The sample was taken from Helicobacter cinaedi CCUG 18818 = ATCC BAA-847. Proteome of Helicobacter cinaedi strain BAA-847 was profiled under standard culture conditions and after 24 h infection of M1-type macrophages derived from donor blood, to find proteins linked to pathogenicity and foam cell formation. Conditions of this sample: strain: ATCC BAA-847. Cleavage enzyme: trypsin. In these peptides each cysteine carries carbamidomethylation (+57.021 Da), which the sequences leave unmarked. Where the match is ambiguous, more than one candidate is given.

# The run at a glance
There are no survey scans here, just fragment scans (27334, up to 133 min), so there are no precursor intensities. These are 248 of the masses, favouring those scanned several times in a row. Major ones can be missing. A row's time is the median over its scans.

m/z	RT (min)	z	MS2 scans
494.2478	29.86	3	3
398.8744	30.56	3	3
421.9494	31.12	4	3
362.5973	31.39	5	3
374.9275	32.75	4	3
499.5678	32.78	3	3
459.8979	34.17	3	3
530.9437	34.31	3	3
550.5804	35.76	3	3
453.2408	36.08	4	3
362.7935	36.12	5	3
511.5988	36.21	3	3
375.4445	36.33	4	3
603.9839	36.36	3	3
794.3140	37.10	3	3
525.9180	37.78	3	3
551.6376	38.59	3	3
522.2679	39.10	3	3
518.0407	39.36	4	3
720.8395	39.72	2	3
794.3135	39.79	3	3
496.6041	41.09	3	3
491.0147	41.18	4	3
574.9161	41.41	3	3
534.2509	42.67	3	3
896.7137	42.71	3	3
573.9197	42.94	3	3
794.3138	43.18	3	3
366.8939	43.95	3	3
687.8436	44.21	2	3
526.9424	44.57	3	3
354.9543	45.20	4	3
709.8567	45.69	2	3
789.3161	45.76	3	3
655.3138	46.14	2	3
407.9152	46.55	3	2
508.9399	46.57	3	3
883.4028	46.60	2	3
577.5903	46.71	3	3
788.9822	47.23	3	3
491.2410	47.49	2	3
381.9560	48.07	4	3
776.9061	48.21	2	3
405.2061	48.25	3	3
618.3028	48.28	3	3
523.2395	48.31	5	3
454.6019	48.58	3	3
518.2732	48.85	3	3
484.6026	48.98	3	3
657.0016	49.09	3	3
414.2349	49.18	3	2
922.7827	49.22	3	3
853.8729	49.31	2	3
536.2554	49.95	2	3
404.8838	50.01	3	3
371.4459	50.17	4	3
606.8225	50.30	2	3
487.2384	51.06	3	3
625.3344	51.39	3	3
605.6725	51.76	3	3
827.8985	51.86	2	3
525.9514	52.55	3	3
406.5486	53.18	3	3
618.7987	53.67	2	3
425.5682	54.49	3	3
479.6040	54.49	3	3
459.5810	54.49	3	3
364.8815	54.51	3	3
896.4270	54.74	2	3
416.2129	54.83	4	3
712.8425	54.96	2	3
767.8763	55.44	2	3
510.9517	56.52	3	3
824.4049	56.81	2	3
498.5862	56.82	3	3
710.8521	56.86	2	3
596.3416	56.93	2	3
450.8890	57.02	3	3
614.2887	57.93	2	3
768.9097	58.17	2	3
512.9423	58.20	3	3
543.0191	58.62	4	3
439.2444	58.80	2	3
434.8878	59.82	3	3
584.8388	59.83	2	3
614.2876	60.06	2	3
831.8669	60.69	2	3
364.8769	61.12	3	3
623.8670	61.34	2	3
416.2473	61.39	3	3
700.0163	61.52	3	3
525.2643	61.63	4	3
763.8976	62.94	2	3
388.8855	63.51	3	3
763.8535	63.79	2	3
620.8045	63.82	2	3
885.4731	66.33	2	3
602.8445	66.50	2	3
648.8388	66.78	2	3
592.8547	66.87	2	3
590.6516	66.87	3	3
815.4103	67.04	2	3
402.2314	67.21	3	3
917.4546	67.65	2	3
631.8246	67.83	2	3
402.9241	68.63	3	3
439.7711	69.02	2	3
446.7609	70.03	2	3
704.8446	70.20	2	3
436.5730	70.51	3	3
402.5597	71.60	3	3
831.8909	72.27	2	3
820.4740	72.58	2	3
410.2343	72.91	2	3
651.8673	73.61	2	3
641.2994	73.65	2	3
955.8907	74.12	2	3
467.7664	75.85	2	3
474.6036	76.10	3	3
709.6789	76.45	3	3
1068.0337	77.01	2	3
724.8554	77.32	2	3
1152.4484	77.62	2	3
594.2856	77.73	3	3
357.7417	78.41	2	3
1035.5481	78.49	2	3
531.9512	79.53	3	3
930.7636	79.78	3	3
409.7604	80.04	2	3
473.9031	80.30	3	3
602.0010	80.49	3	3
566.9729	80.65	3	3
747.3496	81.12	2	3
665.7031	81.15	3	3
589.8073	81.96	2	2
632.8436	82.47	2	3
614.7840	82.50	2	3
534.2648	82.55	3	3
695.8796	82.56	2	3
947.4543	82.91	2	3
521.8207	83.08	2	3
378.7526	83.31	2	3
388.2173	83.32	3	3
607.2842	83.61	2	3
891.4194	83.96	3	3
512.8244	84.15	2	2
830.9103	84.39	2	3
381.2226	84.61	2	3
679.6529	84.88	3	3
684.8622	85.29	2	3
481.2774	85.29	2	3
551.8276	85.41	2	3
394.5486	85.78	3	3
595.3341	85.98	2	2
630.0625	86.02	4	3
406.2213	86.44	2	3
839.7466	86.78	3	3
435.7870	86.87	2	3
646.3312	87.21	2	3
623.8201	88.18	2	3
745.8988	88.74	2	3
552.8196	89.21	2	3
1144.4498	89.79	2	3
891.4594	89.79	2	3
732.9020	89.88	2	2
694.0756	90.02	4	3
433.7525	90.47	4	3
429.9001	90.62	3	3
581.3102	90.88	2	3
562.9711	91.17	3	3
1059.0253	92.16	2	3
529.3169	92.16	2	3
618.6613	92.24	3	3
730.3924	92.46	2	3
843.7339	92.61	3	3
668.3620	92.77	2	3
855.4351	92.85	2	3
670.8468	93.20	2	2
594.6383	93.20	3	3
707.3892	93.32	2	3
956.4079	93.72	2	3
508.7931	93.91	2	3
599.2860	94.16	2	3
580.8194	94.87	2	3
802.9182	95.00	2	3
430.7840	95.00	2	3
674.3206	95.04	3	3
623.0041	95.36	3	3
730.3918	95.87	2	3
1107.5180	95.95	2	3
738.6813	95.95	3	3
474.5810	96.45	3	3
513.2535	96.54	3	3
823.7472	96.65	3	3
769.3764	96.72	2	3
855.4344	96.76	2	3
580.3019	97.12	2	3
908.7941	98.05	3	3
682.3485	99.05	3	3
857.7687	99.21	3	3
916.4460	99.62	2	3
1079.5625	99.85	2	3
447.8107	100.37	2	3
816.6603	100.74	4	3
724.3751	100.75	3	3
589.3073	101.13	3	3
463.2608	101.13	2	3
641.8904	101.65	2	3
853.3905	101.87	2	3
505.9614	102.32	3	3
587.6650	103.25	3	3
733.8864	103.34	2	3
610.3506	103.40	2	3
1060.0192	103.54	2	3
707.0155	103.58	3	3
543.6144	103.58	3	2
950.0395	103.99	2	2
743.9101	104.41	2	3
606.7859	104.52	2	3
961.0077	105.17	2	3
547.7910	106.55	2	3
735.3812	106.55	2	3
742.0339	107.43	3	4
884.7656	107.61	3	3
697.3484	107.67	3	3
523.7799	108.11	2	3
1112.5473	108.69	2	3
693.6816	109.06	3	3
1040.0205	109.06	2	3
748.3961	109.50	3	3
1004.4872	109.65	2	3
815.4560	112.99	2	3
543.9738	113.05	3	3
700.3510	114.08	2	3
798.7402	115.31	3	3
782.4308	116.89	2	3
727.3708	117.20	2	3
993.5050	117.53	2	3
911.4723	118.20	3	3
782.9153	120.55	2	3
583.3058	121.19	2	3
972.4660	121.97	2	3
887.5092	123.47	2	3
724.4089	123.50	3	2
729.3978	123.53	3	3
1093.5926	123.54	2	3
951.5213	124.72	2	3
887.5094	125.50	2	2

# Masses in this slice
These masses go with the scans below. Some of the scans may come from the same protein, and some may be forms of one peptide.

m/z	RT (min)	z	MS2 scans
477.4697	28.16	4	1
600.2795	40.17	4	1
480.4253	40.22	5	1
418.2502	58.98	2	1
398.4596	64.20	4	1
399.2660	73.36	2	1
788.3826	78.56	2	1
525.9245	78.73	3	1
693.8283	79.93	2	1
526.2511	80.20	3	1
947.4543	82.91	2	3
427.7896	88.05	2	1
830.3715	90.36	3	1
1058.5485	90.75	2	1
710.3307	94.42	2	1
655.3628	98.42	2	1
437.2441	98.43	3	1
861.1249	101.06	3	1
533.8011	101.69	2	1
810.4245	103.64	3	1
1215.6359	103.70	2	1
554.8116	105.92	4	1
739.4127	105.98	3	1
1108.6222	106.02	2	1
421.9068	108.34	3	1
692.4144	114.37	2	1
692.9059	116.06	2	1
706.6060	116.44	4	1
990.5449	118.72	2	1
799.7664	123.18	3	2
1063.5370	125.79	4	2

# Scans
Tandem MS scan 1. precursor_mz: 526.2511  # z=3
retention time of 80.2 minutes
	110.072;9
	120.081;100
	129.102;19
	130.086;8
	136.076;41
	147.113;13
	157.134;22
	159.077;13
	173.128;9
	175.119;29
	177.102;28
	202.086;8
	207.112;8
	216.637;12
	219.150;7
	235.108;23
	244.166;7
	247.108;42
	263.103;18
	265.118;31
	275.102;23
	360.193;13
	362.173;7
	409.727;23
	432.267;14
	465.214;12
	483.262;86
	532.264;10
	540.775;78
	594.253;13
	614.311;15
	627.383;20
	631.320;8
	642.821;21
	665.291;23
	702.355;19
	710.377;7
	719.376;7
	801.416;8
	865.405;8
Proposed peptide: EYGFN[Deamidated]FVATDTRR (very strong)
Protein: Beta sliding clamp (dnaN, A0AAI8QI88)
Assignments:
120.081,immonium F
136.076,immonium Y
175.119,y1
216.637,y3(2+)
235.108,internal FN[Deamidated]-CO
263.103,internal FN[Deamidated]
265.118,a2
275.102,b2-H2O
360.193,y6(2+)
362.173,internal N[Deamidated]FV
409.727,y7(2+)
432.267,y3
483.262,y8(2+)
532.264,y9-NH3(2+)
540.775,y9(2+)
614.311,y10(2+)
631.320,y5-NH3
642.821,y11(2+)
702.355,y6-NH3
719.376,y6
801.416,y7-NH3

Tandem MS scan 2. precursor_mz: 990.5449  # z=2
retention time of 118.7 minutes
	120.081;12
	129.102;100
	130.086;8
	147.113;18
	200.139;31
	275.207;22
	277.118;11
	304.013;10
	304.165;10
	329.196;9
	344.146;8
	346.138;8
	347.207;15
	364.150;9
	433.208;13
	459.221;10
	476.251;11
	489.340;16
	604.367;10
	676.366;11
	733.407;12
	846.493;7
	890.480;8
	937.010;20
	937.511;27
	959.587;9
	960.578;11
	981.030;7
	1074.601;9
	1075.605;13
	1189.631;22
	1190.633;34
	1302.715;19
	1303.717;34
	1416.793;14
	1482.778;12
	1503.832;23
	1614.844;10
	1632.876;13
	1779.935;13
Proposed peptide: no confident match

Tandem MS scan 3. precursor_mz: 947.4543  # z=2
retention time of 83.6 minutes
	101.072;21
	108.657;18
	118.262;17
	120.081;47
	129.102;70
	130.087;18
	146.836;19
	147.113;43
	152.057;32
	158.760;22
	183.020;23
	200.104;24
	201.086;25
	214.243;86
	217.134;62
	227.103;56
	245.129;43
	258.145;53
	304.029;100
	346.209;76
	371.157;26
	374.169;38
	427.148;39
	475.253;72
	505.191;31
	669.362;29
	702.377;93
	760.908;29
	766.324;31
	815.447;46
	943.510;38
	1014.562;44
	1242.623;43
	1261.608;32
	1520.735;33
Proposed peptide: FPEYDNNAQINIEAQK (very strong)
Protein: Beta sliding clamp (dnaN, A0AAI8QI88)
Assignments:
101.072,immonium Q
120.081,immonium F
129.102,y1-H2O
130.087,y1-NH3
147.113,y1
200.104,internal AQ
201.086,internal EA
217.134,a2
227.103,internal PE
245.129,b2
258.145,y2-NH3
346.209,y3
374.169,b3
475.253,y4
505.191,internal PEYD
702.377,y6
815.447,y7
943.510,y8
1014.562,y9
1242.623,y11
1520.735,y13

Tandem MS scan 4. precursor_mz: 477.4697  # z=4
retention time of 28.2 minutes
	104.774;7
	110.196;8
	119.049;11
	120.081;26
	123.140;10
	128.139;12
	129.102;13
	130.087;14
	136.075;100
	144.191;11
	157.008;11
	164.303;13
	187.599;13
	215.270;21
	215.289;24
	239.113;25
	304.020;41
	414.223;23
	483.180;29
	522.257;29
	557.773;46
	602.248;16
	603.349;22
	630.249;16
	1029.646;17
Proposed peptide: THDEFYASESHKDNVK (strong)
Protein: Uncharacterized protein (HCBAA847_0770, A0AAI8QGS8)
Assignments:
120.081,immonium F
129.102,y1-H2O
130.087,y1-NH3
136.075,immonium Y
239.113,b2
414.223,y7(2+)
483.180,b4
522.257,y9(2+)
557.773,y10(2+)
603.349,y5
630.249,b5

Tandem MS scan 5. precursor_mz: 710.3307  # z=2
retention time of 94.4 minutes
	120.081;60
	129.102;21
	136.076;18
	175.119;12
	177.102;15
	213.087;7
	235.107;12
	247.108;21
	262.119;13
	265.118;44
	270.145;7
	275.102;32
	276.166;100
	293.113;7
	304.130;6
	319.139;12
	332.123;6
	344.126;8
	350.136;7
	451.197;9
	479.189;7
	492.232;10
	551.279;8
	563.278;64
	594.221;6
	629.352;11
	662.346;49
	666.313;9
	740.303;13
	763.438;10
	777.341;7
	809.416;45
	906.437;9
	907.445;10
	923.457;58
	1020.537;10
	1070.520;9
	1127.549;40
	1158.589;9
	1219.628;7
Proposed peptide: EYGFNFVATDTR (very strong)
Protein: Beta sliding clamp (dnaN, A0AAI8QI88)
Assignments:
120.081,immonium F
136.076,immonium Y
175.119,y1
262.119,internal FN
265.118,a2
275.102,b2-H2O
276.166,y2
293.113,b2
319.139,internal GFN
332.123,b3-H2O
350.136,b3
479.189,b4-H2O
563.278,y5
594.221,b5-NH3
662.346,y6
740.303,b6-H2O
809.416,y7
906.437,y8-NH3
923.457,y8
1070.520,y9
1127.549,y10

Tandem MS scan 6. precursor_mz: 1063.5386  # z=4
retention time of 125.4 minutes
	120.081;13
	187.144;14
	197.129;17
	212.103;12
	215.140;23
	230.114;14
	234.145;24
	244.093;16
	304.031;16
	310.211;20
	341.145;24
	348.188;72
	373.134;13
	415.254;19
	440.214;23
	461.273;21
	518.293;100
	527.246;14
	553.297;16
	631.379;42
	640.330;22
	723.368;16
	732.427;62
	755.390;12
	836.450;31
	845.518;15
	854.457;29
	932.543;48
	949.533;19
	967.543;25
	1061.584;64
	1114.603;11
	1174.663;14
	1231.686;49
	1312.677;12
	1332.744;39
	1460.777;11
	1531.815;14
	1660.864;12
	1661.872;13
Proposed peptide: ITLSPNEVLFESLNEESGEASTQIEAQTGIESLTLGINSK as its M+2 isotope (strong)
Protein: Beta sliding clamp (dnaN, A0AAI8QI88)
Assignments:
120.081,immonium F
187.144,a2
197.129,b2-H2O
212.103,internal PN
215.140,b2
230.114,internal TQ
234.145,y2
244.093,internal NE
310.211,b3-H2O
341.145,internal PNE
348.188,y3
373.134,internal NEE
415.254,b4
440.214,internal PNEV
461.273,y4
518.293,y5
553.297,internal PNEVL
631.379,y6
732.427,y7
755.390,b7
836.450,b8-H2O
845.518,y8
854.457,b8
932.543,y9
949.533,b9-H2O
967.543,b9
1061.584,y10
1114.603,b10
1174.663,y11
1231.686,y12
1312.677,b12-H2O
1332.744,y13
1460.777,y14
1531.815,y15
1660.864,y16
1661.872,y16+i

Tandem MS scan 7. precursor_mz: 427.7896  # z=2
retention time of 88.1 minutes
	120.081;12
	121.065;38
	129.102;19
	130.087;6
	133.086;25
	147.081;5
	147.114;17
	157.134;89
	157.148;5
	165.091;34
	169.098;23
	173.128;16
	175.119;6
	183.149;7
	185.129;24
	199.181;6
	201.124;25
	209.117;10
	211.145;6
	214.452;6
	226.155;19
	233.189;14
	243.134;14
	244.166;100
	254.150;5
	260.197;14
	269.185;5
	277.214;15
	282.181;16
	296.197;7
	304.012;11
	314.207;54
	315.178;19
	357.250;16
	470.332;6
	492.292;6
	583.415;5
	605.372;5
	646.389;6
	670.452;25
Proposed peptide: ALSLIIPK (very strong)
Protein: Beta sliding clamp (dnaN, A0AAI8QI88)
Assignments:
129.102,y1-H2O
130.087,y1-NH3
147.114,y1
157.134,a2
185.129,b2
226.155,y2-H2O
244.166,y2
254.150,b3-H2O
296.197,internal LSL-H2O
314.207,internal LSL
357.250,y3
470.332,y4
583.415,y5
670.452,y6

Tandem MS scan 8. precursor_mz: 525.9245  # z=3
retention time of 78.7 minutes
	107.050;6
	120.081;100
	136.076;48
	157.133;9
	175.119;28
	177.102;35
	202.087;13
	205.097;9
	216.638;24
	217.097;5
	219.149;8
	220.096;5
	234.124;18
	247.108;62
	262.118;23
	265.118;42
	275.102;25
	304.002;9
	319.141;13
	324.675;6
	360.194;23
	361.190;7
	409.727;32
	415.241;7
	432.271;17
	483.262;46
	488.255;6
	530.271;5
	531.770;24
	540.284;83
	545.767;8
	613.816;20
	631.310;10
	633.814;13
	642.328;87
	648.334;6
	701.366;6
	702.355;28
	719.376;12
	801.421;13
Against scan 1, this peptide measures about 0.98 Da lighter. Recurring here: that scan's y1, y3, y3(2+), y6, y6(2+), y7(2+) and y8(2+). Moved by the same mass, divided by the ion's charge: that scan's y9(2+) to 540.284, y10(2+) to 613.816, y11(2+) to 642.328.
Proposed peptide: EYGFNFVATDTRR (very strong)
Protein: Beta sliding clamp (dnaN, A0AAI8QI88)
Assignments:
120.081,immonium F
136.076,immonium Y
175.119,y1
177.102,internal GF-CO
205.097,internal GF
216.638,y3(2+)
234.124,internal FN-CO
262.118,internal FN
265.118,a2
275.102,b2-H2O
319.141,internal GFN
324.675,y5(2+)
360.194,y6(2+)
361.190,internal NFV
409.727,y7(2+)
415.241,y3-NH3
432.271,y3
483.262,y8(2+)
530.271,y4-NH3
531.770,y9-NH3(2+)
540.284,y9(2+)
613.816,y10(2+)
631.310,y5-NH3
633.814,y11-NH3(2+)
642.328,y11(2+)
701.366,y6-H2O
702.355,y6-NH3
719.376,y6
801.421,y7-NH3

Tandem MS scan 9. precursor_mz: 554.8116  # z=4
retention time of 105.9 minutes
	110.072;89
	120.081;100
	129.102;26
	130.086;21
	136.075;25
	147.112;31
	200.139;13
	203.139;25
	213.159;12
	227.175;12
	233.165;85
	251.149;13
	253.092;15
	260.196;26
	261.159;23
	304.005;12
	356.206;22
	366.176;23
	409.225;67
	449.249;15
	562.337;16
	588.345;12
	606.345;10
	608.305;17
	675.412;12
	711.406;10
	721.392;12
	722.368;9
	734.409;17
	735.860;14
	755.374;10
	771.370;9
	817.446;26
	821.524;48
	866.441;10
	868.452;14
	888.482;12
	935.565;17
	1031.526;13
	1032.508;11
Proposed peptide: LFIDHLEIYHNPTHLILK (strong)
Protein: Beta sliding clamp (dnaN, A0AAI8QI88)
Assignments:
110.072,immonium H
120.081,immonium F
129.102,y1-H2O
130.086,y1-NH3
136.075,immonium Y
147.112,y1
227.175,internal LI
233.165,a2
251.149,internal HL
253.092,internal DH
260.196,y2
261.159,b2
366.176,internal IDH
449.249,internal PTHL
562.337,internal PTHLI
675.412,internal PTHLIL
821.524,y7
868.452,b7
935.565,y8

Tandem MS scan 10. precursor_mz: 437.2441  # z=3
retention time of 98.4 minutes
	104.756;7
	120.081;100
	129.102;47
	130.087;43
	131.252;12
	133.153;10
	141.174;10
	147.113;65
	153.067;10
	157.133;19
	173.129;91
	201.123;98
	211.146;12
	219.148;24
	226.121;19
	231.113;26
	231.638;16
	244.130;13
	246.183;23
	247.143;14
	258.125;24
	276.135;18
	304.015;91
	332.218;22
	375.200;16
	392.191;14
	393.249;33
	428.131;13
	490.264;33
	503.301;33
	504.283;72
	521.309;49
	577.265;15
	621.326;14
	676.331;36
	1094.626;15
Proposed peptide: DKFVDALQFVK (very strong)
Protein: Beta sliding clamp (dnaN, A0AAI8QI88)
Assignments:
120.081,immonium F
129.102,y1-H2O
130.087,y1-NH3
147.113,y1
219.148,internal FV-CO
226.121,b2-H2O
244.130,b2
246.183,y2
247.143,internal FV
276.135,internal QF
375.200,internal QFV
393.249,y3
490.264,b4
503.301,y4-H2O
504.283,y4-NH3
521.309,y4
676.331,b6

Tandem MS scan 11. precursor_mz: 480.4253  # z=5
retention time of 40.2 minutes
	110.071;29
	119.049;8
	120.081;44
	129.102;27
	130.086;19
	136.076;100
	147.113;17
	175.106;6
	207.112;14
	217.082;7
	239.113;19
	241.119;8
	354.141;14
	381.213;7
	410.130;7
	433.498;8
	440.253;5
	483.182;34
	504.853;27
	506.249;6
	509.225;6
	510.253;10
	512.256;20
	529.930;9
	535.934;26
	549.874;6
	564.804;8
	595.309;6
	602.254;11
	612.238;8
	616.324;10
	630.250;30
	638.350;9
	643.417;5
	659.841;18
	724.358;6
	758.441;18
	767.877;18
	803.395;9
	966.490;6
Compared with scan 4, the neutral mass is about 491.24 Da heavier. Recurring here: scan 4's b2, b4 and b5. Moved by the same mass, divided by the ion's charge: scan 4's y7(2+) to 659.841 (y11(2+) here), y9(2+) to 767.877 (y13(2+) here), y10(2+) to 803.395 (y14(2+) here).
Proposed peptide: THDEFYASESHKDNVKESFK (very strong)
Protein: Uncharacterized protein (HCBAA847_0770, A0AAI8QGS8)
Assignments:
110.071,immonium H
120.081,immonium F
129.102,y1-H2O
130.086,y1-NH3
136.076,immonium Y
147.113,y1
217.082,internal SE
239.113,b2
354.141,b3
381.213,y3
483.182,b4
510.253,y4
512.256,y13(3+)
535.934,y14(3+)
602.254,a5
612.238,b5-H2O
616.324,y10(2+)
630.250,b5
638.350,y5
659.841,y11(2+)
724.358,y12(2+)
767.877,y13(2+)
803.395,y14(2+)
966.490,y8

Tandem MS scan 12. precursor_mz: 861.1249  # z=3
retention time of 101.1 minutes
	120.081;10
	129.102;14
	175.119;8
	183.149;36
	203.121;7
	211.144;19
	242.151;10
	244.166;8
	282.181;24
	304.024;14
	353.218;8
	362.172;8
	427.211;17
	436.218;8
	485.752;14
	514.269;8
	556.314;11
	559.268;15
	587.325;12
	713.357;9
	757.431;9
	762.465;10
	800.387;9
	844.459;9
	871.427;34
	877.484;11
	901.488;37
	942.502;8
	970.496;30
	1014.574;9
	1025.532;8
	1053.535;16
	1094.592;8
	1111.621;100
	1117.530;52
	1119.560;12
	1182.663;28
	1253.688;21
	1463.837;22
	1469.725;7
Proposed peptide: no peptide assigned

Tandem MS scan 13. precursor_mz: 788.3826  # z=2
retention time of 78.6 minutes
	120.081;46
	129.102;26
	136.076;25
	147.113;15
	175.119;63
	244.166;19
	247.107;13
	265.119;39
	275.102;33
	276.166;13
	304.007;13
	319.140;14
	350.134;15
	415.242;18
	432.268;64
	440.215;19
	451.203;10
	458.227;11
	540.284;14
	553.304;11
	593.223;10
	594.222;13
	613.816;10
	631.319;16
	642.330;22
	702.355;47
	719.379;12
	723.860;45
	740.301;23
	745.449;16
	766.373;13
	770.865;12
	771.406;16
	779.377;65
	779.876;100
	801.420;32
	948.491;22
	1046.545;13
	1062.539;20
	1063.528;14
Same neutral mass as scan 8, in a different charge state and at about the same time. Shared peaks include scan 8's y1, y3, y6, y9(2+), y10(2+) and y11(2+).
Proposed peptide: EYGFNFVATDTRR (very strong)
Protein: Beta sliding clamp (dnaN, A0AAI8QI88)
Assignments:
120.081,immonium F
136.076,immonium Y
175.119,y1
265.119,a2
275.102,b2-H2O
319.140,internal GFN
350.134,b3
415.242,y3-NH3
432.268,y3
540.284,y9(2+)
594.222,b5-NH3
613.816,y10(2+)
631.319,y5-NH3
642.330,y11(2+)
702.355,y6-NH3
719.379,y6
723.860,y12(2+)
740.301,b6-H2O
779.377,parent-H2O(2+)
779.876,parent-NH3(2+)
801.420,y7-NH3
948.491,y8-NH3
1062.539,y9-NH3

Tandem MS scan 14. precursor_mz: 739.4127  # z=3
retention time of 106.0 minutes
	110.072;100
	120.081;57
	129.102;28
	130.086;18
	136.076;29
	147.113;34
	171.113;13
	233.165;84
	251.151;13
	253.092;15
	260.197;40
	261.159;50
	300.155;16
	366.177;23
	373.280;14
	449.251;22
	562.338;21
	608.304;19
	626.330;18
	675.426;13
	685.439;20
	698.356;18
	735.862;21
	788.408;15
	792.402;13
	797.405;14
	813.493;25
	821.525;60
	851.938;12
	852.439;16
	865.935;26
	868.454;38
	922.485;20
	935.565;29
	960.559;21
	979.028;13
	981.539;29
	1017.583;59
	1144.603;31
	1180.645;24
Same neutral mass as scan 9, at another charge and at about the same time. Recurring here: that scan's b2, b7, y1, y2, y7 and y8.
Proposed peptide: LFIDHLEIYHNPTHLILK (very strong)
Protein: Beta sliding clamp (dnaN, A0AAI8QI88)
Assignments:
110.072,immonium H
120.081,immonium F
129.102,y1-H2O
130.086,y1-NH3
136.076,immonium Y
147.113,y1
233.165,a2
251.151,internal HL
253.092,internal DH
260.197,y2
261.159,b2
366.177,internal IDH
373.280,y3
449.251,internal PTHL
562.338,internal PTHLI
626.330,b5
698.356,b11(2+)
788.408,b13-H2O(2+)
797.405,b13(2+)
821.525,y7
865.935,b14(2+)
868.454,b7
922.485,b15(2+)
935.565,y8
979.028,b16(2+)
981.539,b8
1144.603,b9
Apparently also in the isolation window: LGEYGFQNALIVR, charge 2, m/z 740.40; its peaks: b2 171.113, b3 300.155, y6 685.439, y7 813.493, y8 960.559, y9 1017.583, y10 1180.645

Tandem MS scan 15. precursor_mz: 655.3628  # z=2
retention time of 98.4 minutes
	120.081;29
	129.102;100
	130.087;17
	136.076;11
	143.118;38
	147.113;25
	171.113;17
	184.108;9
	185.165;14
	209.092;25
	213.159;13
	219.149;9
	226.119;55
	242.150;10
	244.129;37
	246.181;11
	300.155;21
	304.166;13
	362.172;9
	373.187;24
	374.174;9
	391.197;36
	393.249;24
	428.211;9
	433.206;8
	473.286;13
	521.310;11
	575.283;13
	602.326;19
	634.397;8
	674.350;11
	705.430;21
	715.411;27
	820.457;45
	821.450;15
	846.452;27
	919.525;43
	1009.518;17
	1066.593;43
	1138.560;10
The same neutral mass as scan 10, at another charge and at about the same time. Recurring here: that scan's b2, y1, y2, y3 and y4.
Proposed peptide: DKFVDALQFVK (very strong)
Protein: Beta sliding clamp (dnaN, A0AAI8QI88)
Assignments:
120.081,immonium F
129.102,y1-H2O
130.087,y1-NH3
147.113,y1
226.119,b2-H2O
242.150,internal LQ
244.129,b2
246.181,y2
300.155,internal DAL
362.172,internal FVD
373.187,b3-H2O
374.174,b3-NH3
391.197,b3
393.249,y3
428.211,internal DALQ
433.206,internal FVDA
521.310,y4
634.397,y5
705.430,y6
820.457,y7
919.525,y8
1066.593,y9

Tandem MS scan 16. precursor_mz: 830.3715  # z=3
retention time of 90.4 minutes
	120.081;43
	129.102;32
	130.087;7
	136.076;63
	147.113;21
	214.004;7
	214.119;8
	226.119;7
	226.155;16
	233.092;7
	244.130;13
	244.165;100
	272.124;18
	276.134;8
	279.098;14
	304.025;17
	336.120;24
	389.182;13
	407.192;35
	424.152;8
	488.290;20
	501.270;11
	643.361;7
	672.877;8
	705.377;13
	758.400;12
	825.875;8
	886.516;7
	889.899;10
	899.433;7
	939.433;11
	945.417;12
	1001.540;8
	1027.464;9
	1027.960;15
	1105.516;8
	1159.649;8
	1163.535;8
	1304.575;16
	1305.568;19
Proposed peptide: no confident match

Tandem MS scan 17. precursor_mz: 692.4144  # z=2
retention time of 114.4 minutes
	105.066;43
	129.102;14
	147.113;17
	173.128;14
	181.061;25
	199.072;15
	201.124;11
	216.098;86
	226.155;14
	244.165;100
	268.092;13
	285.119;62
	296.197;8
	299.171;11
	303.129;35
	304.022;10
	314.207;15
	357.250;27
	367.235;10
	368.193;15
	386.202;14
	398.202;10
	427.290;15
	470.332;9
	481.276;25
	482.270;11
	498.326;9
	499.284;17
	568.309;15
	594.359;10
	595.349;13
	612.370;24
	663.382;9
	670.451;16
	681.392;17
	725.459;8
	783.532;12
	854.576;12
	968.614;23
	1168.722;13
Compared with scan 7, this peptide measures about 529.25 Da heavier. The peaks in common include scan 7's y1, y2, y3, y4 and y6.
Proposed peptide: SQSINALSLIIPK (very strong)
Protein: Beta sliding clamp (dnaN, A0AAI8QI88)
Assignments:
129.102,y1-H2O
147.113,y1
173.128,internal SI-CO
199.072,b2-NH3
201.124,internal SI
216.098,b2
226.155,y2-H2O
244.165,y2
285.119,b3-H2O
296.197,internal LSL-H2O
299.171,internal INA
303.129,b3
314.207,internal LSL
357.250,y3
386.202,internal SINA
398.202,b4-H2O
427.290,internal LSLI
470.332,y4
670.451,y6
783.532,y7
854.576,y8
968.614,y9
1168.722,y11

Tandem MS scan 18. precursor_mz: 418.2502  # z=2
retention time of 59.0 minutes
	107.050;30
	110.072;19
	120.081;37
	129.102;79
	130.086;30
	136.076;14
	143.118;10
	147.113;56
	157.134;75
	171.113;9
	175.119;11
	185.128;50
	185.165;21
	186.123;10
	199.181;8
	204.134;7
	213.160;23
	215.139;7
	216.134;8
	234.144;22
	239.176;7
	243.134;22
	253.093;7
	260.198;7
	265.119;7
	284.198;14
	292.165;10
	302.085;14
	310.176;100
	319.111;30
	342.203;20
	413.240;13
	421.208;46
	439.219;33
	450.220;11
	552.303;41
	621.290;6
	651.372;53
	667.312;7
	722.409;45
Proposed peptide: LAVIEYK (very strong)
Protein: Beta sliding clamp (dnaN, A0AAI8QI88)
Assignments:
129.102,y1-H2O
130.086,y1-NH3
136.076,immonium Y
143.118,internal AV-CO
147.113,y1
157.134,a2
171.113,internal AV
185.128,b2
185.165,internal VI-CO
213.160,internal VI
215.139,internal IE-CO
243.134,internal IE
284.198,b3
292.165,y2-H2O
310.176,y2
342.203,internal VIE
413.240,internal AVIE
421.208,y3-H2O
439.219,y3
552.303,y4
651.372,y5
722.409,y6

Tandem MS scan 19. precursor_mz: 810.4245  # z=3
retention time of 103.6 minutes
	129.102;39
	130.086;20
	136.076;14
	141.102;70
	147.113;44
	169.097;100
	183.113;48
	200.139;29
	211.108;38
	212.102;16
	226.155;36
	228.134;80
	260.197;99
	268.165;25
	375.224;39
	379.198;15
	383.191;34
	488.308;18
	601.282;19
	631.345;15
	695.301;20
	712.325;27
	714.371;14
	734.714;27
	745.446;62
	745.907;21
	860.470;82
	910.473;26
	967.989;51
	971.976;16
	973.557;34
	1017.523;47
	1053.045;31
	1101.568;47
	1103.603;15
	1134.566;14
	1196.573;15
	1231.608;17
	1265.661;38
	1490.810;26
Proposed peptide: INPAVDTNNPKYELN[Deamidated]GSLLDIK (very strong)
Protein: Beta sliding clamp (dnaN, A0AAI8QI88)
Assignments:
129.102,y1-H2O
130.086,y1-NH3
136.076,immonium Y
141.102,internal PA-CO
147.113,y1
169.097,internal PA
200.139,a2
211.108,b2-NH3
212.102,internal NP
226.155,internal PK
228.134,b2
260.197,y2
268.165,internal PAV
375.224,y3
379.198,b4-NH3
383.191,internal PAVD
488.308,y4
631.345,internal PKYEL
734.714,y20(3+)
745.446,y7
745.907,y13(2+)
860.470,y8
910.473,y16(2+)
967.989,y17(2+)
973.557,y9
1017.523,y18(2+)
1053.045,y19(2+)
1101.568,y20(2+)
1265.661,y11
1490.810,y13

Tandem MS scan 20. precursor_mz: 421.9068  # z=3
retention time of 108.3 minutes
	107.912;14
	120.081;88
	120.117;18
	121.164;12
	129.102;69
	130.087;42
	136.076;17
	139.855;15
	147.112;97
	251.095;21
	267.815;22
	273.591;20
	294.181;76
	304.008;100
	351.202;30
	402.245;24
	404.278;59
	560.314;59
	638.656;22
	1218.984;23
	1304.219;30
Proposed peptide: KKYEQEVALR (weak) / ASVYALVSALNR (very weak)
Assignments for the first candidate:
129.102,b2(2+)
136.076,immonium Y
294.181,y5(2+)
402.245,b3-H2O

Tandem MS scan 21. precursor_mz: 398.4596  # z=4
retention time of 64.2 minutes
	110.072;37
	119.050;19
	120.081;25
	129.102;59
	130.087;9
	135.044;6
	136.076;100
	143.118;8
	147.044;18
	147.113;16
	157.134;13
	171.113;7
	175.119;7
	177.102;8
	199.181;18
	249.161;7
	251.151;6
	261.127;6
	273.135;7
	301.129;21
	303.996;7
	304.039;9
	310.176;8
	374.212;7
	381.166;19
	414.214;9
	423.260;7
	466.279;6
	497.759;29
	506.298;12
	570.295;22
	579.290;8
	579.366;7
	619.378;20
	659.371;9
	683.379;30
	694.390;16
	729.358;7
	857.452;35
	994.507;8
Proposed peptide: YGVIYHYDIYRK as its M+1 isotope (very strong)
Protein: tRNA threonylcarbamoyladenosine biosynthesis protein TsaE (HCBAA847_0097, A0AAI8MLX3)
Assignments:
110.072,immonium H
129.102,y1-H2O
130.087,y1-NH3
136.076,immonium Y
147.113,y1
273.135,internal YH-CO
301.129,internal YH
414.214,internal IYH
466.279,y3
497.759,y7(2+)
579.290,y8(2+)
579.366,y4
694.390,y5
857.452,y6
994.507,y7

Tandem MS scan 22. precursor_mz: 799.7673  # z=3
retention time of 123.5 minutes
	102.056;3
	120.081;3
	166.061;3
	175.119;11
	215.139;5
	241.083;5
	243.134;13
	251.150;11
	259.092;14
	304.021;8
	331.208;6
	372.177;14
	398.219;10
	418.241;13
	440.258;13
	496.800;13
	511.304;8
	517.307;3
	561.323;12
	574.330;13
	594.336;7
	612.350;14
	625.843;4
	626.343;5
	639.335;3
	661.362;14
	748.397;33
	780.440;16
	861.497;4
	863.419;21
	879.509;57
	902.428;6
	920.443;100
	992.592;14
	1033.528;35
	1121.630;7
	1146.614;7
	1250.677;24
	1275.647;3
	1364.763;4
Proposed peptide: IHFITPAVIEEILGDSSGVSGVR as its M+1 isotope (strong)
Protein: Thioredoxin reductase (trxB_1, A0AAI8MK11)
Assignments:
102.056,immonium E
120.081,immonium F
175.119,y1
215.139,internal IT
241.083,internal EE-H2O
243.134,internal IE
251.150,b2
259.092,internal EE
331.208,y3
372.177,internal IEE
398.219,b3
418.241,y4
440.258,b8(2+)
496.800,b9(2+)
511.304,b4
517.307,y5
561.323,b10(2+)
574.330,y6
594.336,b5-H2O
612.350,b5
625.843,b11(2+)
626.343,b11(2+)+i
639.335,internal PAVIEE
661.362,y7
748.397,y8
780.440,b7
861.497,b8-H2O
863.419,y9
879.509,b8
902.428,y10-H2O
920.443,y10
992.592,b9
1033.528,y11
1121.630,b10
1146.614,y12
1250.677,b11
1275.647,y13

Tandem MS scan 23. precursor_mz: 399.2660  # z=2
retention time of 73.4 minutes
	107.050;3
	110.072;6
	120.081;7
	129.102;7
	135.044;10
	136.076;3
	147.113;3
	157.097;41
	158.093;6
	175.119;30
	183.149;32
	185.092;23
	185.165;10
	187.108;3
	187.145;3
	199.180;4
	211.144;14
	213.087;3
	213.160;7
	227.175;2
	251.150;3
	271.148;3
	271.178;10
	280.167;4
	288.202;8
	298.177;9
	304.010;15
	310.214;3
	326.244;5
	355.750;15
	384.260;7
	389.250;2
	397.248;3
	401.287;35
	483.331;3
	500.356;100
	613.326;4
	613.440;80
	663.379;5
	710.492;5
Proposed peptide: SPIVLLR (very strong)
Protein: tRNA threonylcarbamoyladenosine biosynthesis protein TsaE (HCBAA847_0097, A0AAI8MLX3)
Assignments:
157.097,a2
158.093,y1-NH3
175.119,y1
183.149,internal PI-CO
185.092,b2
185.165,internal IV-CO
199.180,internal LL-CO
211.144,internal PI
213.160,internal IV
227.175,internal LL
271.178,y2-NH3
280.167,b3-H2O
288.202,y2
298.177,b3
310.214,internal PIV
326.244,internal IVL
355.750,y6(2+)
384.260,y3-NH3
397.248,b4
401.287,y3
483.331,y4-NH3
500.356,y4
613.440,y5
710.492,y6

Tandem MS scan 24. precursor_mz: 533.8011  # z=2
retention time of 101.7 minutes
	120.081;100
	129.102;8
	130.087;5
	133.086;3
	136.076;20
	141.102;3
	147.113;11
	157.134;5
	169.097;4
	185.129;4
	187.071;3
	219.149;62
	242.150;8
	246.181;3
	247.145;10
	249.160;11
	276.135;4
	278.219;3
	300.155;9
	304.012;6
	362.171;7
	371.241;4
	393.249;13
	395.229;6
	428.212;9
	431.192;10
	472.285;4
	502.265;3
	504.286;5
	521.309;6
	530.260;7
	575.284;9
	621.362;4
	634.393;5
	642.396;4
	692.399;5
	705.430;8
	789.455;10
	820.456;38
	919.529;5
Relative to scan 10, the neutral mass is about 243.12 Da lighter. The peaks in common include scan 10's y1, y2, y3 and y4. Shifted by that mass: that scan's b4 to 247.145 (b2 here).
Proposed peptide: FVDALQFVK (very strong)
Protein: Beta sliding clamp (dnaN, A0AAI8QI88)
Assignments:
120.081,immonium F
129.102,y1-H2O
130.087,y1-NH3
147.113,y1
157.134,internal AL-CO
185.129,internal AL
187.071,internal DA
219.149,a2
242.150,internal LQ
246.181,y2
247.145,b2
276.135,internal QF
300.155,internal DAL
362.171,b3
393.249,y3
428.212,internal DALQ
504.286,y4-NH3
521.309,y4
634.393,y5
705.430,y6
820.456,y7
919.529,y8

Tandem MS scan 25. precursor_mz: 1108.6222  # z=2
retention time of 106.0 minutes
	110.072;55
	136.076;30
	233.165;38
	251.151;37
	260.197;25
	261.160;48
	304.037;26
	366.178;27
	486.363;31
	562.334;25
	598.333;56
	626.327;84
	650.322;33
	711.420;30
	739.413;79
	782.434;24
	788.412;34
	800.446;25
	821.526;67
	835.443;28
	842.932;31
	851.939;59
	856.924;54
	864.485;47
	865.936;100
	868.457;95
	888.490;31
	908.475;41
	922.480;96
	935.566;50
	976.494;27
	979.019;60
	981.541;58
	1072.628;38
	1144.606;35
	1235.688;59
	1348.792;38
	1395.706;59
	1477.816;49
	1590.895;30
The same neutral mass as scan 9, at another charge and at about the same time. The peaks in common include that scan's b2, b7, y2, y7 and y8.
Proposed peptide: LFIDHLEIYHNPTHLILK (strong)
Protein: Beta sliding clamp (dnaN, A0AAI8QI88)
Assignments:
110.072,immonium H
136.076,immonium Y
233.165,a2
251.151,internal HL
260.197,y2
261.160,b2
366.178,internal IDH
486.363,y4
562.334,internal PTHLI
598.333,a5
626.327,b5
711.420,a6
739.413,b6
821.526,y7
856.924,b14-H2O(2+)
864.485,y14(2+)
865.936,b14(2+)
868.457,b7
922.480,b15(2+)
935.566,y8
979.019,b16(2+)
981.541,b8
1072.628,y9
1144.606,b9
1235.688,y10
1395.706,b11
1477.816,y12
1590.895,y13

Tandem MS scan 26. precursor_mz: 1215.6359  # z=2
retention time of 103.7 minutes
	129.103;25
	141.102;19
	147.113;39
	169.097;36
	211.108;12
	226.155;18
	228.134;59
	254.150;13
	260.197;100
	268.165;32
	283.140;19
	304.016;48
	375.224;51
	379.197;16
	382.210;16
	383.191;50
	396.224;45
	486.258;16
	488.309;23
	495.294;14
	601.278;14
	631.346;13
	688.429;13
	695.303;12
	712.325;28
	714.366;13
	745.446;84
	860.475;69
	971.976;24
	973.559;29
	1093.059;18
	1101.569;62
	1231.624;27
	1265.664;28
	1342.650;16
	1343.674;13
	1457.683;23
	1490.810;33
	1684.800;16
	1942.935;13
Proposed peptide: INPAVDTNNPKYELN[Deamidated]GSLLDIK as its M+1 isotope (strong)
Protein: Beta sliding clamp (dnaN, A0AAI8QI88)
Assignments:
129.103,y1-H2O
141.102,internal PA-CO
147.113,y1
169.097,internal PA
211.108,b2-NH3
226.155,internal PK
228.134,b2
260.197,y2
268.165,internal PAV
283.140,internal NPA
375.224,y3
379.197,b4-NH3
382.210,internal NPAV
383.191,internal PAVD
396.224,b4
488.309,y4
495.294,b5
631.346,internal PKYEL
688.429,y6
745.446,y7
860.475,y8
973.559,y9
1093.059,y20-NH3(2+)
1101.569,y20(2+)
1265.664,y11
1490.810,y13

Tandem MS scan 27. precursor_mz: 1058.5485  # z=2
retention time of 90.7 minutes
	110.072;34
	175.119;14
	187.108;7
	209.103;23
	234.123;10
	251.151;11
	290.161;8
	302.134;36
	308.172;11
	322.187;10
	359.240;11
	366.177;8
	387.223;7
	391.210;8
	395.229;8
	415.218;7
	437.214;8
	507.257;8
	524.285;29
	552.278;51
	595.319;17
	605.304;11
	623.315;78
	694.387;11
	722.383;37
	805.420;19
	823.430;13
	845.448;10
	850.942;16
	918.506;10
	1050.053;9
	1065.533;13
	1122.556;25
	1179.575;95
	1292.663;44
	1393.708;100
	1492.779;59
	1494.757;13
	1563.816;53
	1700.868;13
Proposed peptide: unidentified

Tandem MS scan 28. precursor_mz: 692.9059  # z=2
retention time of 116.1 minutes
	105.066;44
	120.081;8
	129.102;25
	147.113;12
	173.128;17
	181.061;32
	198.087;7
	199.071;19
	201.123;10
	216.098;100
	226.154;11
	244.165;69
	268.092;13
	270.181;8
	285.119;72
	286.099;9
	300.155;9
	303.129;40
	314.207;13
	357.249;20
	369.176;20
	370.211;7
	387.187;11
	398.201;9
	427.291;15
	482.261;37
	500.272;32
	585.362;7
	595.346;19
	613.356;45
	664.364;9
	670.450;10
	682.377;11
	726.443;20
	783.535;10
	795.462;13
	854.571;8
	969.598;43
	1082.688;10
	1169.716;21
Compared with scan 17, the neutral mass is about 0.98 Da heavier. Recurring here: that scan's b2, b3, y1, y2, y3, y6, y7 and y8. Moved by the same mass: scan 17's y9 to 969.598, y11 to 1169.716.
Proposed peptide: SQSIN[Deamidated]ALSLIIPK (very strong)
Protein: Beta sliding clamp (dnaN, A0AAI8QI88)
Assignments:
129.102,y1-H2O
147.113,y1
173.128,internal SI-CO
198.087,b2-H2O
199.071,b2-NH3
201.123,internal SI
216.098,b2
226.154,y2-H2O
244.165,y2
285.119,b3-H2O
300.155,internal IN[Deamidated]A
303.129,b3
314.207,internal LSL
357.249,y3
387.187,internal SIN[Deamidated]A
398.201,b4-H2O
427.291,internal LSLI
585.362,y11(2+)
670.450,y6
783.535,y7
854.571,y8
969.598,y9
1082.688,y10
1169.716,y11

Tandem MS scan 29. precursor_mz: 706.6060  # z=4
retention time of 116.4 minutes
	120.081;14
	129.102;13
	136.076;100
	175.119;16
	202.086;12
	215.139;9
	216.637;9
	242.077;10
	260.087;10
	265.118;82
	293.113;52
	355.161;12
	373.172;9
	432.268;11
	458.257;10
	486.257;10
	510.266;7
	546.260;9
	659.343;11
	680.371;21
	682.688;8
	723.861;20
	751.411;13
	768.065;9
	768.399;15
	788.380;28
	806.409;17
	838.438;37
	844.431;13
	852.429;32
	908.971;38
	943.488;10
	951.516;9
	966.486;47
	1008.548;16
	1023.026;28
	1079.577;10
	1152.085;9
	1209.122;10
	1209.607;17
Proposed peptide: YELN[Deamidated]GSLLDIKEYGFNFVATDTRR as its M+1 isotope (strong)
Protein: Beta sliding clamp (dnaN, A0AAI8QI88)
Assignments:
120.081,immonium F
136.076,immonium Y
175.119,y1
216.637,y3(2+)
242.077,internal N[Deamidated]GS-H2O
260.087,internal N[Deamidated]GS
265.118,a2
293.113,b2
373.172,internal LN[Deamidated]GS
432.268,y3
486.257,internal DIKE
723.861,y12(2+)
768.065,y20(3+)
768.399,y20(3+)+i
788.380,y13(2+)
806.409,y21(3+)
852.429,y14(2+)
908.971,y15(2+)
966.486,y16(2+)
1023.026,y17(2+)
1209.607,y10-NH3

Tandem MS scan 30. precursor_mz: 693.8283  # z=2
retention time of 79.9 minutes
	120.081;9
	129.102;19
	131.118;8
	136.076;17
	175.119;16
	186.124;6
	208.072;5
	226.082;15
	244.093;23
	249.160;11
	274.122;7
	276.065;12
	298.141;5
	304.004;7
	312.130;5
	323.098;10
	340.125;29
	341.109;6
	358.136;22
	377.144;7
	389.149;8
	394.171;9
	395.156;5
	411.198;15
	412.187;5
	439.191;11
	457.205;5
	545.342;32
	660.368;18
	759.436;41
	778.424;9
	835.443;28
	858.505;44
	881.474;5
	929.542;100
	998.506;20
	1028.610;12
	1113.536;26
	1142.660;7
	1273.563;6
Proposed peptide: ICDYGGGFGTLAR (very strong)
Protein: Rhodanese domain-containing protein (HCBAA847_0639, A0AAI8MLT0)
Assignments:
120.081,immonium F
136.076,immonium Y
175.119,y1
274.122,b2
389.149,b3
778.424,y8
835.443,y9
998.506,y10
1113.536,y11
1273.563,y12

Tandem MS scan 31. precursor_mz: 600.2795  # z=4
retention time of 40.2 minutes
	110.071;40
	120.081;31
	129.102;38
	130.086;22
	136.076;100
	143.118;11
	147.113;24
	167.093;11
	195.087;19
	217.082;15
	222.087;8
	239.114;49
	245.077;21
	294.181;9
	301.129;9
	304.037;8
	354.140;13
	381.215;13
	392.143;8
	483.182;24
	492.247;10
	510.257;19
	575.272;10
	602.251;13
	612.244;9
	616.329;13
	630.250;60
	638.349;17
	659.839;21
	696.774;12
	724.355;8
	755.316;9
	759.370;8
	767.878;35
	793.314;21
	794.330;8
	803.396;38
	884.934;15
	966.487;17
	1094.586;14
The same neutral mass as scan 11, in a different charge state and at about the same time. Recurring here: scan 11's y4, y5, y8, y10(2+), y11(2+), y12(2+), y13(2+) and y14(2+).
Proposed peptide: THDEFYASESHKDNVKESFK (very strong)
Protein: Uncharacterized protein (HCBAA847_0770, A0AAI8QGS8)
Assignments:
110.071,immonium H
120.081,immonium F
129.102,y1-H2O
130.086,y1-NH3
136.076,immonium Y
147.113,y1
217.082,internal SE
239.114,b2
245.077,internal DE
294.181,y2
354.140,b3
381.215,y3
392.143,internal DEF
483.182,b4
492.247,y4-H2O
510.257,y4
612.244,b5-H2O
616.329,y10(2+)
630.250,b5
638.349,y5
659.839,y11(2+)
724.355,y12(2+)
759.370,y13-NH3(2+)
767.878,y13(2+)
793.314,b6
803.396,y14(2+)
884.934,y15(2+)
966.487,y8
1094.586,y9

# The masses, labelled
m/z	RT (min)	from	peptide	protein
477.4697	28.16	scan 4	THDEFYASESHKDNVK	Uncharacterized protein (A0AAI8QGS8)
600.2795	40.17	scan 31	THDEFYASESHKDNVKESFK	Uncharacterized protein (A0AAI8QGS8)
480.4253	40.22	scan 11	THDEFYASESHKDNVKESFK	Uncharacterized protein (A0AAI8QGS8)
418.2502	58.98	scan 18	LAVIEYK	dnaN
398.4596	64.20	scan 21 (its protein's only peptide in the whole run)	YGVIYHYDIYRK as its M+1 isotope	tRNA threonylcarbamoyladenosine biosynthesis protein TsaE (A0AAI8MLX3) (rests on one peptide)
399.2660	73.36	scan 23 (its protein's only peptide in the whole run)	SPIVLLR	tRNA threonylcarbamoyladenosine biosynthesis protein TsaE (A0AAI8MLX3) (rests on one peptide)
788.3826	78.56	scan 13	EYGFNFVATDTRR	dnaN
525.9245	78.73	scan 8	EYGFNFVATDTRR	dnaN
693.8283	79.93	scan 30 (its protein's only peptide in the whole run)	ICDYGGGFGTLAR	Rhodanese domain-containing protein (A0AAI8MLT0) (rests on one peptide)
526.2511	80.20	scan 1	EYGFN[Deamidated]FVATDTRR	dnaN
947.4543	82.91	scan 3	FPEYDNNAQINIEAQK	dnaN
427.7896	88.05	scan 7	ALSLIIPK	dnaN
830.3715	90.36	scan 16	unlabelled	-
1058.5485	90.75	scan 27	unlabelled	-
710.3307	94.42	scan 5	EYGFNFVATDTR	dnaN
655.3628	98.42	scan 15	DKFVDALQFVK	dnaN
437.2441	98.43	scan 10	DKFVDALQFVK	dnaN
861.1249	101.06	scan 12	unlabelled	-
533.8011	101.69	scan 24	FVDALQFVK	dnaN
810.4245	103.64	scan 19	INPAVDTNNPKYELN[Deamidated]GSLLDIK	dnaN
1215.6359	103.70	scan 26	INPAVDTNNPKYELN[Deamidated]GSLLDIK as its M+1 isotope	dnaN
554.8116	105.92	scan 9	LFIDHLEIYHNPTHLILK	dnaN
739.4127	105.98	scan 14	LFIDHLEIYHNPTHLILK	dnaN
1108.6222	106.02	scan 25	LFIDHLEIYHNPTHLILK	dnaN
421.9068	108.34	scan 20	KKYEQEVALR (uncertain)	-
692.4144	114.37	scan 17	SQSINALSLIIPK	dnaN
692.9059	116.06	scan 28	SQSIN[Deamidated]ALSLIIPK	dnaN
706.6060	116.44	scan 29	YELN[Deamidated]GSLLDIKEYGFNFVATDTRR as its M+1 isotope	dnaN
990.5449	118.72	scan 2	unlabelled	-
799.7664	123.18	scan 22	IHFITPAVIEEILGDSSGVSGVR as its M+1 isotope	Thioredoxin reductase (A0AAI8MK11)
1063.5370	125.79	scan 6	ITLSPNEVLFESLNEESGEASTQIEAQTGIESLTLGINSK as its M+2 isotope	dnaN

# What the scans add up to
- Scans 1, 3, 5, 6, 7, 8, 9, 10, 13, 14, 15, 17, 18, 19, 24, 25, 26, 28 and 29: 12 peptides of Beta sliding clamp (dnaN, A0AAI8QI88). These scans cover residues 117-132, 140-194, 203-220, 255-265 and 273-312 of its 353 residues.
- Scans 4, 11 and 31: 2 peptides of Uncharacterized protein (HCBAA847_0770, A0AAI8QGS8). These scans cover residues 8-27 of its 41 residues.
- Scans 21 and 23: 2 peptides of tRNA threonylcarbamoyladenosine biosynthesis protein TsaE (HCBAA847_0097, A0AAI8MLX3). These scans cover residues 25-31 and 72-83 of its 144 residues.